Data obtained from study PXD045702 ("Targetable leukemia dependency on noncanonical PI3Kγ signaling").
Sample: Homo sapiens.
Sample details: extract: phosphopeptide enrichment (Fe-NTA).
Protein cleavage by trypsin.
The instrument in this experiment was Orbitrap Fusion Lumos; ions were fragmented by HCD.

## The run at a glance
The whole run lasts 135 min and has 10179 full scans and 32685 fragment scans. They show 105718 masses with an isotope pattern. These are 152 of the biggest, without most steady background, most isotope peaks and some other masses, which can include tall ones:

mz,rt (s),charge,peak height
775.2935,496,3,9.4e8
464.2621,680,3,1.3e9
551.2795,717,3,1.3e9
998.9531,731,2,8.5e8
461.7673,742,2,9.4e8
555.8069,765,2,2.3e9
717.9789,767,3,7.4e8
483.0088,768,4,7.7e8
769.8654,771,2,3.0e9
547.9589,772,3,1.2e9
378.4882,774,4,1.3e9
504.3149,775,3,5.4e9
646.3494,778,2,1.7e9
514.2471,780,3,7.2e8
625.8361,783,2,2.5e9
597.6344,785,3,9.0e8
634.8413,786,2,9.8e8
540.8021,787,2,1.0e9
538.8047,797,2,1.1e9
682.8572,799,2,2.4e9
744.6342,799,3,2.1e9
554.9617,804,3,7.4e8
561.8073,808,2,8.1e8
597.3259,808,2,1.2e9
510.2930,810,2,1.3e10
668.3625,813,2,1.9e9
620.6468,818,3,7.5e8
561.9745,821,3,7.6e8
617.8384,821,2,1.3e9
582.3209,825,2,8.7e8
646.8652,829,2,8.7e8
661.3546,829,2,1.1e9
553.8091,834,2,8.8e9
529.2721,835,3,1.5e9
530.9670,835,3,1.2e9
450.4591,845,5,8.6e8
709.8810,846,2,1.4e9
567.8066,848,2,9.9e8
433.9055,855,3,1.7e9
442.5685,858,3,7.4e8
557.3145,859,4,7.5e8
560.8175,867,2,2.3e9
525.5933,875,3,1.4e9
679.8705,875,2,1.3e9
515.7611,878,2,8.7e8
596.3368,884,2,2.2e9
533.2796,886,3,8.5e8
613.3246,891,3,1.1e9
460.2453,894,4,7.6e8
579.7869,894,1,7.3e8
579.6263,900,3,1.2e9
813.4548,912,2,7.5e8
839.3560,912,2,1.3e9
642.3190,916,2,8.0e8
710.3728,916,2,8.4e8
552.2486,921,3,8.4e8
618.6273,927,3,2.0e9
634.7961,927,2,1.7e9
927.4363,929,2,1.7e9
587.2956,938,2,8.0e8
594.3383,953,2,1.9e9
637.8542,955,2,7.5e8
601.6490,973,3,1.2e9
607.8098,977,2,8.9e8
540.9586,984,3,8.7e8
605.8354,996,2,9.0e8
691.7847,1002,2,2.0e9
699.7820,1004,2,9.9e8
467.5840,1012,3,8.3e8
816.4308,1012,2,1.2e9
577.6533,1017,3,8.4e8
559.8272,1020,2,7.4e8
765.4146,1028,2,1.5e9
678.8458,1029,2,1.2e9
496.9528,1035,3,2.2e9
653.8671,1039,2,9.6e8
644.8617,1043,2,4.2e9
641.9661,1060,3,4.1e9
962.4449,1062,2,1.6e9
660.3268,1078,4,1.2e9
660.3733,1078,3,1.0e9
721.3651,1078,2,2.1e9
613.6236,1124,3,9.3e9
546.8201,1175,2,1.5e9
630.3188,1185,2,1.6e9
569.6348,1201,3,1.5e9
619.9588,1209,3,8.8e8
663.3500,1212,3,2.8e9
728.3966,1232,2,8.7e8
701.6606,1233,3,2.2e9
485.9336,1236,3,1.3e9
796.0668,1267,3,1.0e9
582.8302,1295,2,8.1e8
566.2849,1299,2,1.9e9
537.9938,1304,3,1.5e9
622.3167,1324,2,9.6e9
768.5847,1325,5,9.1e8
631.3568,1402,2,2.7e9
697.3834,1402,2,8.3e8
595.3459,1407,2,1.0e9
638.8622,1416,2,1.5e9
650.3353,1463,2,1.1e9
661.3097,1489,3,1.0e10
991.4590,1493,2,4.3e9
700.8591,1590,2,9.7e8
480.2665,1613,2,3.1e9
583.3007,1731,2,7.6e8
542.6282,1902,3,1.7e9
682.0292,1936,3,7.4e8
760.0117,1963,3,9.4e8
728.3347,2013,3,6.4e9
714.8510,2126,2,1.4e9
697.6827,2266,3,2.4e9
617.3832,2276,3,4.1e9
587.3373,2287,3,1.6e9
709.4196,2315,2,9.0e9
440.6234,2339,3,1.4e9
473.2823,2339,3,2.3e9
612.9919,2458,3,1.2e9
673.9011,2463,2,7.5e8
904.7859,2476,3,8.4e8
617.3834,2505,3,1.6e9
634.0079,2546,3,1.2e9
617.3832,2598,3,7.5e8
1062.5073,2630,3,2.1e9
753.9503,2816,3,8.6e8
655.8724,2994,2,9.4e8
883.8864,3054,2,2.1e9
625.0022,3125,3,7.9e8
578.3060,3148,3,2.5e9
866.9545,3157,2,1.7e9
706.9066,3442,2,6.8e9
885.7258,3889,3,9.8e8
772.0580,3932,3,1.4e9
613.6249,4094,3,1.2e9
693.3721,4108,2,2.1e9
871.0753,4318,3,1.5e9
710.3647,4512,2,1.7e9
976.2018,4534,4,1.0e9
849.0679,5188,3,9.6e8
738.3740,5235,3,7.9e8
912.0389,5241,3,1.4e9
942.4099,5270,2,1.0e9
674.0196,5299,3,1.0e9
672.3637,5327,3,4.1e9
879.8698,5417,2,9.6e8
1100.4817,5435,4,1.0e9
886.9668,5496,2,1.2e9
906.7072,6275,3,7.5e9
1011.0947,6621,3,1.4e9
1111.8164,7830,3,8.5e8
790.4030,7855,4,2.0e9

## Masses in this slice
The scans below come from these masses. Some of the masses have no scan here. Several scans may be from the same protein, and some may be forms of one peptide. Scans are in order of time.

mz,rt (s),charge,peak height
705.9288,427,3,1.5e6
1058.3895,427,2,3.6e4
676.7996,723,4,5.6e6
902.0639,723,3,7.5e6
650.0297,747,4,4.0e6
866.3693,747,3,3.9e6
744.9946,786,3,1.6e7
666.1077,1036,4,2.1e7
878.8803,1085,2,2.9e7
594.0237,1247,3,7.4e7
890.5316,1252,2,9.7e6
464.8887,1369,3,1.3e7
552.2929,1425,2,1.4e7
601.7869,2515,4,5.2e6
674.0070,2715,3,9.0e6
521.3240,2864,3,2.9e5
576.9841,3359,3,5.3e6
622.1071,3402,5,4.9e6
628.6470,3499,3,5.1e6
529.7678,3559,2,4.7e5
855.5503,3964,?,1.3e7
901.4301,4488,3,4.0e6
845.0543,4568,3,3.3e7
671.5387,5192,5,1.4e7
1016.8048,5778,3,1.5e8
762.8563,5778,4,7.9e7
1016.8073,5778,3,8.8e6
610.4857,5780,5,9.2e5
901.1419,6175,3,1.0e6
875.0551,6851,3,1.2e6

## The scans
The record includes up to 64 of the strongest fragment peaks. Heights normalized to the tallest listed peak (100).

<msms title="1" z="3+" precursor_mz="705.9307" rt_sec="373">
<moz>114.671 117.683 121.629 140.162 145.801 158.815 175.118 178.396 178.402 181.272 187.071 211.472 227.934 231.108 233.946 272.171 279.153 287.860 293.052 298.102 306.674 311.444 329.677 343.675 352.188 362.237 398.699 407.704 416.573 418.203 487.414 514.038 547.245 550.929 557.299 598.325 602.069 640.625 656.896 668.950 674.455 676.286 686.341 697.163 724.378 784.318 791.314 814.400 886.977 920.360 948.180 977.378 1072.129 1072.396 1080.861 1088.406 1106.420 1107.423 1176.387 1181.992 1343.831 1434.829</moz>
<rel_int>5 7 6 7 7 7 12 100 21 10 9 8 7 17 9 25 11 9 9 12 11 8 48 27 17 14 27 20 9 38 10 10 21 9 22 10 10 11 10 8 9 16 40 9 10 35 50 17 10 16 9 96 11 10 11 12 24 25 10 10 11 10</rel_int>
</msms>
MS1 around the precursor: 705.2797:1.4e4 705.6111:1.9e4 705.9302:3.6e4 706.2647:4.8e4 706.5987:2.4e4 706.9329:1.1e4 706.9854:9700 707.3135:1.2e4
Matched peaks: y9 977.378, y7 791.314, y4 418.203, b5-H3PO4 784.318, y10 13C 1107.423, y10 1106.420, y5 547.245, y6 676.286, y8 920.360, b1 362.237, y1 175.118, y10-H2O 1088.406
Shortlist:
1. [TMTpro]-GS[Phospho]GS[Phospho]EQEGEDEEGGER | confident
Protein: RNA polymerase-associated protein CTR9 homolog (CTR9, Q6PD62)

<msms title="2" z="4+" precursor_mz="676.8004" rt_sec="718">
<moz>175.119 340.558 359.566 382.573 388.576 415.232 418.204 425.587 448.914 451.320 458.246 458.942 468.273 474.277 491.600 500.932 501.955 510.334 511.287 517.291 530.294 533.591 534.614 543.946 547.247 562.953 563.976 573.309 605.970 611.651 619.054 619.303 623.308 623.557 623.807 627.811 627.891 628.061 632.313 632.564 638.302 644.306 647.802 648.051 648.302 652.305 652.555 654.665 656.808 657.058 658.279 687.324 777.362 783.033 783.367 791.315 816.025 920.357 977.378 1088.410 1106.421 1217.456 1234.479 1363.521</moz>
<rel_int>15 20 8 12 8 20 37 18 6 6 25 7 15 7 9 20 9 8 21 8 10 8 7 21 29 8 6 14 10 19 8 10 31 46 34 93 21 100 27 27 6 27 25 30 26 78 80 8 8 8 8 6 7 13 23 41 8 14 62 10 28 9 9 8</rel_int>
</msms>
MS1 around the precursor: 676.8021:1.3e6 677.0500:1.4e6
Relative to scan 1, this peptide measures about 588.40 Da heavier. Shared peaks include that scan's y1, y4, y5, y7, y8, y9 and y10.
Matched peaks: precursor-H3PO4^4+ 13C 652.555, precursor-H3PO4^4+ 652.305, y9 977.378, y7 791.315, y4 418.204, y5 547.247, y10 1106.421, y1 175.119, y8 920.357, y10-H2O 1088.410, y11-NH3 1217.456, y11 1234.479, b8^3+ 533.591, y6-H2O 658.279, b4-H3PO4^2+ 510.334, y12 1363.521
Shortlist:
1. [TMTpro]-RK[TMTpro]GS[Phospho]GS[Phospho]EQEGEDEEGGER | confident
Protein: RNA polymerase-associated protein CTR9 homolog (CTR9, Q6PD62)

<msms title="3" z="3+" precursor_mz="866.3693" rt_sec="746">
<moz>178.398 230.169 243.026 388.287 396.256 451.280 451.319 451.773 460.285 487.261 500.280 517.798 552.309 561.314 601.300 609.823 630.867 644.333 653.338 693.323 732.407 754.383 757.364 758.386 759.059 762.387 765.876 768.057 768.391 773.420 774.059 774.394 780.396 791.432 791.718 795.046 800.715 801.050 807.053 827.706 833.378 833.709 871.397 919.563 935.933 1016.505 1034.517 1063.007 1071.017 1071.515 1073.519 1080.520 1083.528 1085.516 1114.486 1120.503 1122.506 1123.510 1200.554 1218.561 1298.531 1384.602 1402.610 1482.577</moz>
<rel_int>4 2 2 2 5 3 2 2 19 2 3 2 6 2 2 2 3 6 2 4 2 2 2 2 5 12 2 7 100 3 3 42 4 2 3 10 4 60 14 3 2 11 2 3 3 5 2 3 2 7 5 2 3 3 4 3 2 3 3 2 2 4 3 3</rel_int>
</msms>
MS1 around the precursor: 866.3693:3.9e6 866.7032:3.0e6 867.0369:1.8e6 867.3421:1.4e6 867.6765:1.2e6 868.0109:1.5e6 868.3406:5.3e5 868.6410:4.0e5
Matched peaks: y5^2+ 460.285, precursor-H3PO4^3+ 833.709, y7-H3PO4^2+ 552.309, y4^2+ 396.256, b6-H3PO4 1016.505, y9-H3PO4^2+ 693.323, b6 1114.486, y5-H2O^2+ 451.280, b4-H3PO4 773.420, y5 919.563, b4 871.397, y7^2+ 601.300, y6^2+ 517.798, y8-H3PO4^2+ 609.823, y1 451.319, b8-H3PO4 1298.531, y5-NH3^2+ 451.773
Shortlist:
1. [TMTpro]-QRS[Phospho]DQDS[Phospho]DS[Phospho]DQPSRK[TMTpro] | fairly confident
Protein: RNA polymerase-associated protein CTR9 homolog (CTR9, Q6PD62)

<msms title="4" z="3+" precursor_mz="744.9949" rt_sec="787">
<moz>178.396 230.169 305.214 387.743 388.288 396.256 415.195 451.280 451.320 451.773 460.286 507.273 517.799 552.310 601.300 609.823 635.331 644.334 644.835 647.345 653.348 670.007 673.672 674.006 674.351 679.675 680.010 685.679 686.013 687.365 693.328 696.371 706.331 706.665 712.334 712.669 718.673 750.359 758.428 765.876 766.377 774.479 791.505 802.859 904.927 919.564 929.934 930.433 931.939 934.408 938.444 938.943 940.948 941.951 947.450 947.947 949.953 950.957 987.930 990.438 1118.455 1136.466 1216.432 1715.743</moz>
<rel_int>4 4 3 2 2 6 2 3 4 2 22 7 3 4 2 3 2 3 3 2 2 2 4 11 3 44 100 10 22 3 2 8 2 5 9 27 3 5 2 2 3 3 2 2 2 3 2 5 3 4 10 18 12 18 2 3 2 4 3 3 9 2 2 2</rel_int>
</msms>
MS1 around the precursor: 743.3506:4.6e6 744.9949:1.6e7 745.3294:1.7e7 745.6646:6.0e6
Against scan 3, this peptide measures about 364.12 Da lighter. The peaks in common include scan 3's y1, y4^2+, y5, y5^2+, y6^2+ and y7^2+. Moved by the same mass: scan 3's b4 to 507.273 (b2 here), b6 to 750.359 (b4 here).
Matched peaks: y5^2+ 460.286, precursor-H3PO4^3+ 712.334, b2 507.273, y4^2+ 396.256, b4 750.359, y1 451.320, b6-H3PO4 934.408, y7-H3PO4^2+ 552.310, y6^2+ 517.799, intact tag 305.214, y4-NH3 774.479, y8-H3PO4^2+ 609.823, y5 919.564, y5-H2O^2+ 451.280, b8-H3PO4 1216.432, b3 635.331, y7^2+ 601.300, y4-NH3^2+ 387.743, y5-NH3^2+ 451.773, y9-H3PO4^2+ 693.328, y4 791.505
Shortlist:
1. [TMTpro]-SDQDS[Phospho]DS[Phospho]DQPSRK[TMTpro] | confident
Protein: RNA polymerase-associated protein CTR9 homolog (CTR9, Q6PD62)

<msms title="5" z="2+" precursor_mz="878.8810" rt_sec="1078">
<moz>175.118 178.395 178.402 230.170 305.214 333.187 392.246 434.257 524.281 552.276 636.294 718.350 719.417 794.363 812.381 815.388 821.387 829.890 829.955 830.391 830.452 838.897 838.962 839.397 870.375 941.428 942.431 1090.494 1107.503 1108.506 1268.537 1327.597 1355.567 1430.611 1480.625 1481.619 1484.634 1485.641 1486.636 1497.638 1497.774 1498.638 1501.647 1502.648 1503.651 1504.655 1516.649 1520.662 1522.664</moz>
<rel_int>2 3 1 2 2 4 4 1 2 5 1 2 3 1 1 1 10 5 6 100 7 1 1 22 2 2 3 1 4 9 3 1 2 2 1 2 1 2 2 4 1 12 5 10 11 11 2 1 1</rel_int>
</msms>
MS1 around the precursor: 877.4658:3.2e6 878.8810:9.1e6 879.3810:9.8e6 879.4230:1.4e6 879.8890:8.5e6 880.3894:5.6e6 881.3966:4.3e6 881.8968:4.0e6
Matched peaks: b2 552.276, precursor-H3PO4^2+ 829.890, y11-H3PO4 1107.503, y3 333.187, b1 392.246, y9 941.428, y1 175.118, a2 524.281, b4-H3PO4 718.350, intact tag 305.214, y8 794.363, y6 636.294
Shortlist:
1. [TMTpro]-SC[Carbamidomethyl]PS[Phospho]FSASSEGTR | fairly confident
Protein: Deoxycytidine kinase (DCK, P27707)

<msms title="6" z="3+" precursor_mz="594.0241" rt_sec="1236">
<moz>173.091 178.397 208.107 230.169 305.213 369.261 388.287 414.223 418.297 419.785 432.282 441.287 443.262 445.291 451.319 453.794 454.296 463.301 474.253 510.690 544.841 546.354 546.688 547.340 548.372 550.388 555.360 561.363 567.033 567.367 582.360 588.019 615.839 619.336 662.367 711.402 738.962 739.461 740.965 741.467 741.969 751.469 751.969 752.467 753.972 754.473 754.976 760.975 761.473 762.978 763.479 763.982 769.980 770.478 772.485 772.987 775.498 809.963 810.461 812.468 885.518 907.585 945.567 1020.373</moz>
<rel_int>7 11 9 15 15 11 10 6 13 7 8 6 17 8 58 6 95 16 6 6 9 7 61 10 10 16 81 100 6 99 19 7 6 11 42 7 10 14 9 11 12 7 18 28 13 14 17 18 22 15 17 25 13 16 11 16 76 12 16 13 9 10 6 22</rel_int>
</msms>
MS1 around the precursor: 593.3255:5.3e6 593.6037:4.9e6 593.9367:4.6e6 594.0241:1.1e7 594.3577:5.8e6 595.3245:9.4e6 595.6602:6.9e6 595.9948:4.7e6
Matched peaks: precursor-H3PO4^3+ 561.363, b3-H3PO4^2+ 454.296, y4 775.498, y1 451.319, y2 550.388, intact tag 305.213, b1^2+ 369.261, b3-H3PO4 907.585, precursor-H2O^3+ 588.019, b2^2+ 419.785, y6-H3PO4 945.567, b5^2+ 615.839
Shortlist:
1. [TMTpro]-K[TMTpro]TS[Phospho]PQVK[TMTpro] | confident
Protein: Isoform 2 of Uncharacterized protein NKAPD1 (NKAPD1, Q6ZUT1-2) (or a close relative)

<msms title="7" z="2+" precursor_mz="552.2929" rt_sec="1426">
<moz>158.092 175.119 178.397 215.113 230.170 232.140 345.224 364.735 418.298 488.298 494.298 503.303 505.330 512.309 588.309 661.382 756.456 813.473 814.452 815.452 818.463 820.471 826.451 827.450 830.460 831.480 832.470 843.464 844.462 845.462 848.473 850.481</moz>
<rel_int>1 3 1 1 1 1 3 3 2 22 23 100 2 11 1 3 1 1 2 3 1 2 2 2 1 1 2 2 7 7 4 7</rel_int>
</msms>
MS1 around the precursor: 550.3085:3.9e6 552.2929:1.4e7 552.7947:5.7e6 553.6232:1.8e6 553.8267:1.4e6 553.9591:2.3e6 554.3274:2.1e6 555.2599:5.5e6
Matched peaks: precursor-H3PO4^2+ 503.303, y3 345.224, y1 175.119, b4-H3PO4 661.382, b1 418.298, b2 505.330, y6-H3PO4 588.309, b6-H3PO4 831.480, y2 232.140, y1-NH3 158.092, y2-NH3 215.113
Shortlist:
1. [TMTpro]-LSS[Phospho]SLGR | tentative
2. [TMTpro]-LSSS[Phospho]LGR | tentative
Too few site-determining ions to place the modification firmly.
Protein: Rhotekin (RTKN, Q9BST9) (or a close relative)

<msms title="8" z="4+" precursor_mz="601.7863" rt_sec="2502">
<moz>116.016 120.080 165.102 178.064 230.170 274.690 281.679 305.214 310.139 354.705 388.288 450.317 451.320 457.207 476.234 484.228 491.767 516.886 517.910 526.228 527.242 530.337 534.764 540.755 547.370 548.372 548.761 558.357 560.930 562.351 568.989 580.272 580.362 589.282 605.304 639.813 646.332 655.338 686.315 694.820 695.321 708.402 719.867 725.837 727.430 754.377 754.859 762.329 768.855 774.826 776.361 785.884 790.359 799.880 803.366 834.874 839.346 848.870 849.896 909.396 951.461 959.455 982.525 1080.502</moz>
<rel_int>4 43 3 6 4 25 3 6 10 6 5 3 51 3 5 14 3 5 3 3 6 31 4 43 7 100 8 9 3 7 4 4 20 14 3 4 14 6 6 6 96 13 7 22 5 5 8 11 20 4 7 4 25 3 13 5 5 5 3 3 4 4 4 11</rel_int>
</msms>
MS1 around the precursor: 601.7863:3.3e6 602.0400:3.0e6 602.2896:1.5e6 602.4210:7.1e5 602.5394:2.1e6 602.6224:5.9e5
Matched peaks: y2 548.372, b9^2+ 695.321, y1 451.320, imm(F) 120.080, b6^2+ 540.755, b2-H3PO4 530.337, y2^2+ 274.690, b10^2+ 768.855, b9-H3PO4^2+ 646.332, b7^2+ 589.282, y3 708.402, b6 1080.502, int(PPD) 310.139, b10-H3PO4^2+ 719.867, y3^2+ 354.705, intact tag 305.214, b9-H2O^2+ 686.315, b11^2+ 848.870, b5^2+ 476.234, b5 951.461, b7-H2O^2+ 580.272, b6-H3PO4 982.525, int(PPDF) 457.207, b6-H3PO4^2+ 491.767, b11-H3PO4^2+ 799.880
Shortlist:
1. [TMTpro]-RS[Phospho]PPEEPPDFC[Carbamidomethyl]C[Carbamidomethyl]PK[TMTpro] | confident
Protein: NF-kappa-B essential modulator (IKBKG, Q9Y6K9)

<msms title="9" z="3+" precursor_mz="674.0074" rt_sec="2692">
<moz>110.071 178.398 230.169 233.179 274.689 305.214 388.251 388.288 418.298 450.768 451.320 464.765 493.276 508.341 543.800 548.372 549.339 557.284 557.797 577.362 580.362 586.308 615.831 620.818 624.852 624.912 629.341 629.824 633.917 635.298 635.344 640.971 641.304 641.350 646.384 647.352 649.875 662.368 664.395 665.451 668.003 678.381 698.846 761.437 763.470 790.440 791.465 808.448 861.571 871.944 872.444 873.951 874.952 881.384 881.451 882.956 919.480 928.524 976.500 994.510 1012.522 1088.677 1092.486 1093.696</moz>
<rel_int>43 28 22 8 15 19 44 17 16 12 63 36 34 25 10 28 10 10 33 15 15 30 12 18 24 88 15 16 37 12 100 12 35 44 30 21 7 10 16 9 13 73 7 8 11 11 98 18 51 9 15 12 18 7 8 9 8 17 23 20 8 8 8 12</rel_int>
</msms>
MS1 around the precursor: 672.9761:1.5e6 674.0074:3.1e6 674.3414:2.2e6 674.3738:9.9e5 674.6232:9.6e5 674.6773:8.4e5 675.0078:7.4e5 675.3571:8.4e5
Matched peaks: b4 791.465, b3 678.381, y1 451.320, precursor-H3PO4^3+ 641.350, imm(H) 110.071, b5^2+ 464.765, b6^2+ 493.276, b7^2+ 557.797, b8^2+ 586.308, y2 508.341, y8-H3PO4 994.510, intact tag 305.214, y6-H3PO4 808.448, b9-H2O^2+ 620.818, b5 928.524, b1 418.298, b9^2+ 629.824, y4-H3PO4 664.395, y3-H3PO4 577.362, precursor-H2O^3+ 668.003, a4 763.470, b2 549.339, y8 1092.486
Shortlist:
1. [TMTpro]-LMELHGEGSSS[Phospho]GK[TMTpro] | fairly confident
2. [TMTpro]-LMELHGEGSS[Phospho]SGK[TMTpro] | doubtful
Too few site-determining ions to place the modification firmly.
Protein: Small ribosomal subunit protein eS1 (RPS3A, P61247)

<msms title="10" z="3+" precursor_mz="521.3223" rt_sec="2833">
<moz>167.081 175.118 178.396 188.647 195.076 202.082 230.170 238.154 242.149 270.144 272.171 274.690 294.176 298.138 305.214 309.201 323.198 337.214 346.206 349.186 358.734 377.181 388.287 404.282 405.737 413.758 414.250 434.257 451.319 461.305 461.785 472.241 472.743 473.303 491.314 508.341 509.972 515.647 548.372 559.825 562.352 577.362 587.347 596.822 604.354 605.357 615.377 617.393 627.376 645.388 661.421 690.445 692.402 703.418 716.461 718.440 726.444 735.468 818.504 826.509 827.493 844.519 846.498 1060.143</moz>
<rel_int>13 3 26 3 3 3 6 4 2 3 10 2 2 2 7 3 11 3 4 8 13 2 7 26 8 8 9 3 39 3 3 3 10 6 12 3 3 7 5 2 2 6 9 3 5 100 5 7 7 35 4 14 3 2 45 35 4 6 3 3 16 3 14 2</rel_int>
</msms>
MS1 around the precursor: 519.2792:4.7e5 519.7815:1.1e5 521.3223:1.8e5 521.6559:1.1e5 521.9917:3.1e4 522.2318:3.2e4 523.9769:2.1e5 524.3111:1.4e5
Matched peaks: b3 605.357, y4 716.461, y1 451.319, b4 718.440, b1 404.282, y5-NH3 827.493, a4 690.445, b5 846.498, int(S[Dehydrated]P) 167.081, y4^2+ 358.734, b2 491.314, b3-H2O 587.347, y5-NH3^2+ 414.250, y5-H2O^2+ 413.758, intact tag 305.214, precursor-NH3^3+ 515.647, y3 617.393, a3 577.362, b2-H2O 473.303, y2 548.372, y5 844.519, y5-H2O 826.509, a5 818.504, int(SN) 202.082, y3^2+ 309.201, y2^2+ 274.690, int(LQ) 242.149
Shortlist:
1. [TMTpro]-VSNLQVS[Dehydrated]PK[TMTpro] | fairly confident
Protein: Phosphatidylinositol 4-phosphate 3-kinase C2 domain-containing subunit alpha (PIK3C2A, O00443)

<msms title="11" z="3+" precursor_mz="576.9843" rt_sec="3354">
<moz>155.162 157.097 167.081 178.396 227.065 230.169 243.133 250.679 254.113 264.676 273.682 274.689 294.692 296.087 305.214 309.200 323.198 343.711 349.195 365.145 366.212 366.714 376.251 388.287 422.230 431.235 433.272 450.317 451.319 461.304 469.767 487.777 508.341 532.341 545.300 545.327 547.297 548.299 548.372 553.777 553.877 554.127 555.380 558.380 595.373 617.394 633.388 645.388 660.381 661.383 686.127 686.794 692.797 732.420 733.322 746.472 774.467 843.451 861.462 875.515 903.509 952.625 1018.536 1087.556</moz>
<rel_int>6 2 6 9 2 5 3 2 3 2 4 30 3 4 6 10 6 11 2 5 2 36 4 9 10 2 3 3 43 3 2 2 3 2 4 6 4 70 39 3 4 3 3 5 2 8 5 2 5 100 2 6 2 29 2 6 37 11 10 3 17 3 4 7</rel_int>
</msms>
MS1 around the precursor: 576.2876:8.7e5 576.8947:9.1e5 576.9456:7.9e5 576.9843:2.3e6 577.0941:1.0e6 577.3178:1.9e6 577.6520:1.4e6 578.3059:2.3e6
Matched peaks: b4 661.383, b3 548.299, y1 451.319, b5 774.467, intact tag 305.214, a5 746.472, a4 633.388, b1 376.251, b2 433.272
Shortlist:
1. [TMTpro]-AGDILSGDQ[Deamidated]DK[TMTpro] with an M+1 precursor | leaning
2. [TMTpro]-AGDILSGDQDK[TMTpro] with an M+2 precursor | doubtful
The 1 Da shift has two readings: isotope or deamidation.
Protein: KN motif and ankyrin repeat domain-containing protein 1 (KANK1, Q14678)

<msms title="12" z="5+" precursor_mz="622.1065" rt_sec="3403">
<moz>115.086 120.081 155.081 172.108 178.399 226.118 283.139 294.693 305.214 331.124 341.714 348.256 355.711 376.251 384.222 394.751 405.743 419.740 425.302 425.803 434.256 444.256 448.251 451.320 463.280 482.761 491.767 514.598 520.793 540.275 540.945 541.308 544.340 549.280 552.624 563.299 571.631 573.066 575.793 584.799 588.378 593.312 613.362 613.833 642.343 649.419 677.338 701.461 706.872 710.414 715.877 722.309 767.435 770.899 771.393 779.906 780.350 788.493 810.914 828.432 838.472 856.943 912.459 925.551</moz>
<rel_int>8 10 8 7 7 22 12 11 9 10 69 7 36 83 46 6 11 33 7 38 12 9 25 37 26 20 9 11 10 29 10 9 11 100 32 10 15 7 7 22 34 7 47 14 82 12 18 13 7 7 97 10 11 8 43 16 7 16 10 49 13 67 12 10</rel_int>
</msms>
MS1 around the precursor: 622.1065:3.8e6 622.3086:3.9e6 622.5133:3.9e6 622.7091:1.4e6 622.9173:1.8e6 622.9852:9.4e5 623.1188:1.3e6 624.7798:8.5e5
Matched peaks: y9^2+ 715.877, b1 376.251, y8^2+ 642.343, y12^2+ 856.943, y11^2+ 828.432, b4-H3PO4 613.362, y10-NH3^2+ 771.393, y1 451.320, y2 588.378, y11^3+ 552.624, y5^2+ 463.280, int(PQ) 226.118, y10^2+ 779.906, y4 788.493, y12^3+ 571.631, y7^2+ 613.833, b7-H3PO4 838.472, y3 701.461, int(QGP) 283.139, y13-NH3^2+ 912.459, b3 544.340, y2^2+ 294.693, b6-H3PO4 767.435, int(AGSD) 331.124, imm(F) 120.081, y5 925.551, y6^2+ 520.793, intact tag 305.214, int(PG) 155.081, y10-H2O^2+ 770.899, y9-H2O^2+ 706.872, a1 348.256, b5-H3PO4 710.414, y4^2+ 394.751
Shortlist:
1. [TMTpro]-APAS[Phospho]PGAGSDAQGPQFGWDHSLHK[TMTpro] | confident
Protein: DDB1- and CUL4-associated factor 12 (DCAF12, Q5T6F0)

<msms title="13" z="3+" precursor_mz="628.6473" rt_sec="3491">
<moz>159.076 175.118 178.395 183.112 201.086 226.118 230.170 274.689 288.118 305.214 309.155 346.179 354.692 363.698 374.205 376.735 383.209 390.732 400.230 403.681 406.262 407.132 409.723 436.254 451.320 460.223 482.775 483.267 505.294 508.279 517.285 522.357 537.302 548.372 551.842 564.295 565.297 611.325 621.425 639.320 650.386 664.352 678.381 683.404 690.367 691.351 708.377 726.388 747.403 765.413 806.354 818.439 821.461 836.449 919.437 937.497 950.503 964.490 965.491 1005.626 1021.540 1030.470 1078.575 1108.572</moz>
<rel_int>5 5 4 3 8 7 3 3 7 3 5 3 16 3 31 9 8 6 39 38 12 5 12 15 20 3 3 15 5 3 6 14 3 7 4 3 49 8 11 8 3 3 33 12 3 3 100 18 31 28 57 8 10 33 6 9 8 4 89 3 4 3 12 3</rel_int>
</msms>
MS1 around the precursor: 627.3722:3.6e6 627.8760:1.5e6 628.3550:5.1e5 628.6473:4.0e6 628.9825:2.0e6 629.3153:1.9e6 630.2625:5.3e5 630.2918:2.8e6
Matched peaks: y6-H3PO4 708.377, b6 965.491, y6 806.354, b2 565.297, y3 400.230, y6^2+ 403.681, b3 678.381, b5 836.449, b4-H2O 747.403, b4 765.413, y6-H3PO4^2+ 354.692, b1 436.254, y4-H3PO4 483.267, b7 1078.575, y7-H3PO4 821.461, a6 937.497, b5-H2O 818.439, y5-H3PO4 611.325, int(AE) 201.086, y8-H3PO4 950.503, int(SAE) 288.118, int(PQ) 226.118, y7 919.437, int(PQT[Phospho]) 407.132, int(SA) 159.076, y1 175.118, y9-H3PO4 1021.540, a3 650.386, y8-H2O 1030.470, y7^2+ 460.223, intact tag 305.214, y10-H3PO4 1108.572, a2 537.302
Shortlist:
1. [TMTpro]-MEISAELPQT[Phospho]PQR | confident
Protein: E3 ubiquitin-protein ligase UBR1 (UBR1, Q8IWV7)

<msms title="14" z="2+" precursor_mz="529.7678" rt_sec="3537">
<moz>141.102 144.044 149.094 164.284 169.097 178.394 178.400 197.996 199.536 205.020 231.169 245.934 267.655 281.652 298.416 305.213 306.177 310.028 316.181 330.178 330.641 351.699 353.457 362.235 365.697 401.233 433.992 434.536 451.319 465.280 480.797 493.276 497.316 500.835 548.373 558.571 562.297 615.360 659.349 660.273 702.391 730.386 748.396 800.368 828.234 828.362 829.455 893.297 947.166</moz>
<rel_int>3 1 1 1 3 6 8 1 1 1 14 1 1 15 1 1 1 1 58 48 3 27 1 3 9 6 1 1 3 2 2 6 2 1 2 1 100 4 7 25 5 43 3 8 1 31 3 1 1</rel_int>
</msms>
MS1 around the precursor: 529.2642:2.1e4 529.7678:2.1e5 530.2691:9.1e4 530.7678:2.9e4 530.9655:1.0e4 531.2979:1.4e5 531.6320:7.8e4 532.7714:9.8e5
Matched peaks: b3-H3PO4 562.297, b5-H3PO4 730.386, b5 828.362, b3 660.273, y2 231.169, a5 800.368, b4-H3PO4 659.349, b2 493.276, b6-H3PO4 829.455, int(PA-CO) 141.102, b1 362.235, int(PA) 169.097, a2 465.280, intact tag 305.213
Shortlist:
1. [TMTpro]-GMS[Phospho]PAVL | confident
Protein: Elongator complex protein 6 (ELP6, Q0PNE2)

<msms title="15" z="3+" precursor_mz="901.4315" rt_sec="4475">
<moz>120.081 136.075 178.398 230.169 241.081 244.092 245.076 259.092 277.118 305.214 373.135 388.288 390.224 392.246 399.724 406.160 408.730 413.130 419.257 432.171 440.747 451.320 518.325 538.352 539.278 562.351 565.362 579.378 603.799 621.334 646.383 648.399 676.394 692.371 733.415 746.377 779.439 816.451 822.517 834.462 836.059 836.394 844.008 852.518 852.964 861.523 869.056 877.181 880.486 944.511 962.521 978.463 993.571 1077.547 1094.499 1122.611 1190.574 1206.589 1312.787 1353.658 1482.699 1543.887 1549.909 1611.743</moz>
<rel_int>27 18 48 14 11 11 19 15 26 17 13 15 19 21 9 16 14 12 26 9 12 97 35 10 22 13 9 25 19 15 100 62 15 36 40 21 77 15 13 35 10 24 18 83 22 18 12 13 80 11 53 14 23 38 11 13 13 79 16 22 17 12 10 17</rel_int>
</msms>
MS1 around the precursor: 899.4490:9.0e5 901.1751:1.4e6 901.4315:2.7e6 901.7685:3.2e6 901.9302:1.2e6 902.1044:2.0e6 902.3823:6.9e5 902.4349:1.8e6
Matched peaks: b3 646.383, y1 451.320, y5-H3PO4 880.486, b8 1206.589, y4-H3PO4 779.439, y3-H3PO4 648.399, b6 962.521, b4 733.415, b7 1077.547, b5 834.462, b2 518.325, imm(F) 120.081, int(EF) 277.118, b1 419.257, y2 579.378, y6-H3PO4 993.571, b9 1353.658, y3 746.377, y4-H3PO4^2+ 390.224, int(DE) 245.076, b11 1611.743, b10 1482.699, intact tag 305.214, int(EFE) 406.160, int(EE) 259.092, b5-H2O 816.451, y5 978.463, y2-NH3 562.351, y7-H3PO4 1122.611, int(QDE) 373.135, y5-H3PO4^2+ 440.747, int(QD) 244.092, b6-H2O 944.511, int(EE-H2O) 241.081, int(STQD) 432.171
Shortlist:
1. [TMTpro]-NVQSTQDEFEELTMS[Phospho]QK[TMTpro] | confident
Protein: Deoxycytidine kinase (DCK, P27707)

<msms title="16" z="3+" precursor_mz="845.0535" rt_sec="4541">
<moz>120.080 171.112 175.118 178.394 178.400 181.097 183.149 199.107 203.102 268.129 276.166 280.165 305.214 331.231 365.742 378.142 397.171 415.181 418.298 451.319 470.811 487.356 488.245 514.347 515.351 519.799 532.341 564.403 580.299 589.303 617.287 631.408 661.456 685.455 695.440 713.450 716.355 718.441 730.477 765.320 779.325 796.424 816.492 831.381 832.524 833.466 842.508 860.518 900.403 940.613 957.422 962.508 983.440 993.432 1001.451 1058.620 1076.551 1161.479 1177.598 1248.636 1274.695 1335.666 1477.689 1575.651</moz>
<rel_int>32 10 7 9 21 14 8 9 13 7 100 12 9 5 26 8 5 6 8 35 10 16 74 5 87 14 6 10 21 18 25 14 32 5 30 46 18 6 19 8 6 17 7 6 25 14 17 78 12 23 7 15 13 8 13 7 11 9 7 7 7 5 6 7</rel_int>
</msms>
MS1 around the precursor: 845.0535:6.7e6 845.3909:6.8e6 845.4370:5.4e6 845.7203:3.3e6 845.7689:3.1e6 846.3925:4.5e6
Matched peaks: y2 276.166, b2 515.351, b5 860.518, y4 488.245, b4 713.450, imm(F) 120.080, b4-H2O 695.440, y5 617.287, a5 832.524, y6 716.355, b5-H2O 842.508, a2 487.356, int(PT-H2O) 181.097, y9-H3PO4 1001.451, y8-H3PO4 900.403, int(PT-CO) 171.112, intact tag 305.214, int(PT) 199.107, y10-H3PO4 1161.479, b7 1058.620, y14-H3PO4 1575.651, b9 1274.695, y1 175.118, y7 831.381, int(PTSE) 415.181, a4 685.455
Shortlist:
1. [TMTpro]-PLPTFPTSEC[Carbamidomethyl]TS[Phospho]DVEPDTR | fairly confident
Protein: ATP-dependent RNA helicase DDX54 (DDX54, Q8TDD1)

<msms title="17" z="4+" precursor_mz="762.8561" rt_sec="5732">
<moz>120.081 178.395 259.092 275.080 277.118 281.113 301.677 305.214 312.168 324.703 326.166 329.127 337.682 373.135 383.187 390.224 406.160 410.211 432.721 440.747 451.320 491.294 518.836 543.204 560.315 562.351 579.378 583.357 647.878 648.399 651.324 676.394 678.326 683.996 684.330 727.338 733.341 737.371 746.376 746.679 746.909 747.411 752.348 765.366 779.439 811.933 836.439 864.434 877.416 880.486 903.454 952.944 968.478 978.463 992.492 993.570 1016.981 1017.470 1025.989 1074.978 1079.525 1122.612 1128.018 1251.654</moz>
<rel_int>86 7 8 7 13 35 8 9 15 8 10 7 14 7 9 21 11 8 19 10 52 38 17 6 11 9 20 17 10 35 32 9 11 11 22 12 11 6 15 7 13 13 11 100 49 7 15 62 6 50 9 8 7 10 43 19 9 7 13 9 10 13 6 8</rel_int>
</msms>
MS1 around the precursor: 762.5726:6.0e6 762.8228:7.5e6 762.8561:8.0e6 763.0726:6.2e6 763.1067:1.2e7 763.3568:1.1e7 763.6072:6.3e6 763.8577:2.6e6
Relative to scan 15, the neutral mass is about 346.12 Da heavier. Shared peaks include that scan's y1, y2, y3 and y5. Shifted by that mass: that scan's b1 to 765.366 (b3 here), b2 to 864.434 (b4 here), b3 to 992.492 (b5 here), b4 to 1079.525 (b6 here).
Matched peaks: b3 765.366, imm(F) 120.081, b4 864.434, y1 451.320, y5-H3PO4 880.486, y4-H3PO4 779.439, b5 992.492, b1 491.294, y3-H3PO4 648.399, b2 651.324, y4-H3PO4^2+ 390.224, y2 579.378, y6-H3PO4 993.570, a4 836.439, y3 746.376, int(EF) 277.118, y7-H3PO4 1122.612, int(EFE) 406.160, y5-H3PO4^2+ 440.747, b6 1079.525, y5 978.463, y2-NH3 562.351, intact tag 305.214, y8-H3PO4 1251.654, y3-H3PO4^2+ 324.703, int(EE) 259.092, int(C[Carbamidomethyl]N) 275.080, int(QDE) 373.135, y4 877.416, a3 737.371
Shortlist:
1. [TMTpro]-WC[Carbamidomethyl]NVQSTQDEFEELTMS[Phospho]QK[TMTpro] | confident
Protein: Deoxycytidine kinase (DCK, P27707)

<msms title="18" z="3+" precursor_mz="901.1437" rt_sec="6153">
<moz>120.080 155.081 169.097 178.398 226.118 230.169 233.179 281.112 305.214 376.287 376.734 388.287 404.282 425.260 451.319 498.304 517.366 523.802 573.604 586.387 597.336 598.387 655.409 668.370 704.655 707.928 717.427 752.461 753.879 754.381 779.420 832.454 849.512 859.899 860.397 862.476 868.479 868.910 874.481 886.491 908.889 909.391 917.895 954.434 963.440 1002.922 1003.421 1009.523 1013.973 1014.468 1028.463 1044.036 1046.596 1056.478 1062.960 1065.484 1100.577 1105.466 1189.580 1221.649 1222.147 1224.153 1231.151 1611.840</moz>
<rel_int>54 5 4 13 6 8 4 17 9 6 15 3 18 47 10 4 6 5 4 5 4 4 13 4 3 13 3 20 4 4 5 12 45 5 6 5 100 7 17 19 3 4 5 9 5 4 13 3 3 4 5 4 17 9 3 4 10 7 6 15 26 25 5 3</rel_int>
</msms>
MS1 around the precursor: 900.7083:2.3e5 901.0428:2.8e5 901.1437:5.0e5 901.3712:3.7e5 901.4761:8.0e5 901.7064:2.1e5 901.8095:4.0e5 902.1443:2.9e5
Matched peaks: precursor-H3PO4^3+ 868.479, y15^2+ 886.491, b1 404.282, y7 1046.596, y10^2+ 707.928, b5-H3PO4 832.454, y19-H3PO4^2+ 1100.577, y1 451.319, intact tag 305.214, b2 517.366, a1 376.287, b10-H3PO4 1189.580, y7^2+ 523.802, b3-H3PO4 586.387, b13-H3PO4^2+ 779.420, y18-H3PO4^2+ 1044.036, y3 668.370, y17^2+ 1009.523, b4-H3PO4 717.427
Shortlist:
1. [TMTpro]-VLS[Phospho]MDGAGGDVLRPPLAGC[Carbamidomethyl]K[TMTpro] | fairly confident
Protein: Pecanex-like protein 3 (PCNX3, Q9H6A9)

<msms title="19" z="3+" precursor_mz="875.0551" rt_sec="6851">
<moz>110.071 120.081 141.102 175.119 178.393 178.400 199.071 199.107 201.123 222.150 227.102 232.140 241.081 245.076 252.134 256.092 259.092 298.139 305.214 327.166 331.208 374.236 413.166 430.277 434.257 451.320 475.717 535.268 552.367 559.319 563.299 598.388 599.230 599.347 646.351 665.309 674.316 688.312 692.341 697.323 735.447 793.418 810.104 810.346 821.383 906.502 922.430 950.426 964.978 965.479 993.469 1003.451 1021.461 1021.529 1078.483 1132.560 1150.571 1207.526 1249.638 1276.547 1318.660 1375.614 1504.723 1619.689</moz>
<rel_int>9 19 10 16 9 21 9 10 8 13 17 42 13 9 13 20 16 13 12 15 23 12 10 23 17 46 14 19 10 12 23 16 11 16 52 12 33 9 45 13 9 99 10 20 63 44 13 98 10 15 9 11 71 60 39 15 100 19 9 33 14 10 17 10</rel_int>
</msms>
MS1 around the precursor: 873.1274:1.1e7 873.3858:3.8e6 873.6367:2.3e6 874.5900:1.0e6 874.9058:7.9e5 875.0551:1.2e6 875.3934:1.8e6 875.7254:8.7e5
Matched peaks: y10 1150.571, y7 793.418, b5 950.426, b6 1021.461, b4 821.383, y9 1021.529, y6 646.351, b3 692.341, y8 906.502, y2 232.140, b7 1078.483, b9-H3PO4 1276.547, y4 430.277, y3 331.208, b2 563.299, b8 1207.526, imm(F) 120.081, b1 434.257, y14-H3PO4 1504.723, y1 175.119, int(EE) 259.092, y10-H2O 1132.560, y12-H3PO4 1318.660, a5 922.430, int(EE-H2O) 241.081, intact tag 305.214, y5 559.319, b6-H2O 1003.451, b10-H3PO4 1375.614, b12-H3PO4 1619.689, a6 993.469, y11 1249.638, int(ED) 245.076
Shortlist:
1. [TMTpro]-EEEEEAGES[Phospho]VEDIFSEVVGR | confident
Protein: ATP-dependent RNA helicase DDX54 (DDX54, Q8TDD1)

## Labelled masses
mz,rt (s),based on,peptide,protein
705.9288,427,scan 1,[TMTpro]-GS[Phospho]GS[Phospho]EQEGEDEEGGER,CTR9
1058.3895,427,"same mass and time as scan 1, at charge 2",[TMTpro]-GS[Phospho]GS[Phospho]EQEGEDEEGGER,CTR9
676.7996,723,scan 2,[TMTpro]-RK[TMTpro]GS[Phospho]GS[Phospho]EQEGEDEEGGER,CTR9
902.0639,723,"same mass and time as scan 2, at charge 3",[TMTpro]-RK[TMTpro]GS[Phospho]GS[Phospho]EQEGEDEEGGER,CTR9
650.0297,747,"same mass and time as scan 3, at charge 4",[TMTpro]-QRS[Phospho]DQDS[Phospho]DS[Phospho]DQPSRK[TMTpro],CTR9
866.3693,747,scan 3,[TMTpro]-QRS[Phospho]DQDS[Phospho]DS[Phospho]DQPSRK[TMTpro],CTR9
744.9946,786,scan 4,[TMTpro]-SDQDS[Phospho]DS[Phospho]DQPSRK[TMTpro],CTR9
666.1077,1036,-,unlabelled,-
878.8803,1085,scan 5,[TMTpro]-SC[Carbamidomethyl]PS[Phospho]FSASSEGTR,DCK
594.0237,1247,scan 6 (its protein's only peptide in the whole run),[TMTpro]-K[TMTpro]TS[Phospho]PQVK[TMTpro],NKAPD1 (or a close relative) (rests on one peptide)
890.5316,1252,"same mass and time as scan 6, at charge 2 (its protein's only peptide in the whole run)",[TMTpro]-K[TMTpro]TS[Phospho]PQVK[TMTpro],NKAPD1 (or a close relative) (rests on one peptide)
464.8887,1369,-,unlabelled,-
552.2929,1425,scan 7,[TMTpro]-LSS[Phospho]SLGR (site uncertain),RTKN (or a close relative)
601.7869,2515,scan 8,[TMTpro]-RS[Phospho]PPEEPPDFC[Carbamidomethyl]C[Carbamidomethyl]PK[TMTpro],IKBKG
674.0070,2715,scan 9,[TMTpro]-LMELHGEGSSS[Phospho]GK[TMTpro] (site uncertain),RPS3A
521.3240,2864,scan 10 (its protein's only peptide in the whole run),[TMTpro]-VSNLQVS[Dehydrated]PK[TMTpro],PIK3C2A (rests on one peptide)
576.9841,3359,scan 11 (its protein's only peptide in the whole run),[TMTpro]-AGDILSGDQ[Deamidated]DK[TMTpro] with an M+1 precursor (uncertain),KANK1 (rests on one peptide)
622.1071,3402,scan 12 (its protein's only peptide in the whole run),[TMTpro]-APAS[Phospho]PGAGSDAQGPQFGWDHSLHK[TMTpro],DCAF12 (rests on one peptide)
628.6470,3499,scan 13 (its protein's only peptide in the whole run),[TMTpro]-MEISAELPQT[Phospho]PQR,UBR1 (rests on one peptide)
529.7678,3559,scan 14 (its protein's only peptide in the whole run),[TMTpro]-GMS[Phospho]PAVL,ELP6 (rests on one peptide)
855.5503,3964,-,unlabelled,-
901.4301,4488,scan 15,[TMTpro]-NVQSTQDEFEELTMS[Phospho]QK[TMTpro],DCK
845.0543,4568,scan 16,[TMTpro]-PLPTFPTSEC[Carbamidomethyl]TS[Phospho]DVEPDTR,DDX54
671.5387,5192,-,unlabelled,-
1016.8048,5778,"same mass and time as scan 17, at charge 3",[TMTpro]-WC[Carbamidomethyl]NVQSTQDEFEELTMS[Phospho]QK[TMTpro],DCK
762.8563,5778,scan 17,[TMTpro]-WC[Carbamidomethyl]NVQSTQDEFEELTMS[Phospho]QK[TMTpro],DCK
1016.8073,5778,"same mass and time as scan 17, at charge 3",[TMTpro]-WC[Carbamidomethyl]NVQSTQDEFEELTMS[Phospho]QK[TMTpro],DCK
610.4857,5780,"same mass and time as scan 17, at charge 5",[TMTpro]-WC[Carbamidomethyl]NVQSTQDEFEELTMS[Phospho]QK[TMTpro],DCK
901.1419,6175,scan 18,[TMTpro]-VLS[Phospho]MDGAGGDVLRPPLAGC[Carbamidomethyl]K[TMTpro],PCNX3
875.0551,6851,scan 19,[TMTpro]-EEEEEAGES[Phospho]VEDIFSEVVGR,DDX54

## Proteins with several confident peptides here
- Scans 1, 2, 3 and 4: 4 peptides of RNA polymerase-associated protein CTR9 homolog (CTR9, Q6PD62). These scans cover residues 938-955 and 1079-1093 of its 1173 residues.
- Scans 5, 15 and 17: 3 peptides of Deoxycytidine kinase (DCK, P27707). These scans cover residues 8-20 and 58-76 of its 260 residues.
- Scans 16 and 19: 2 peptides of ATP-dependent RNA helicase DDX54 (DDX54, Q8TDD1). These scans cover residues 64-82 and 636-655 of its 881 residues.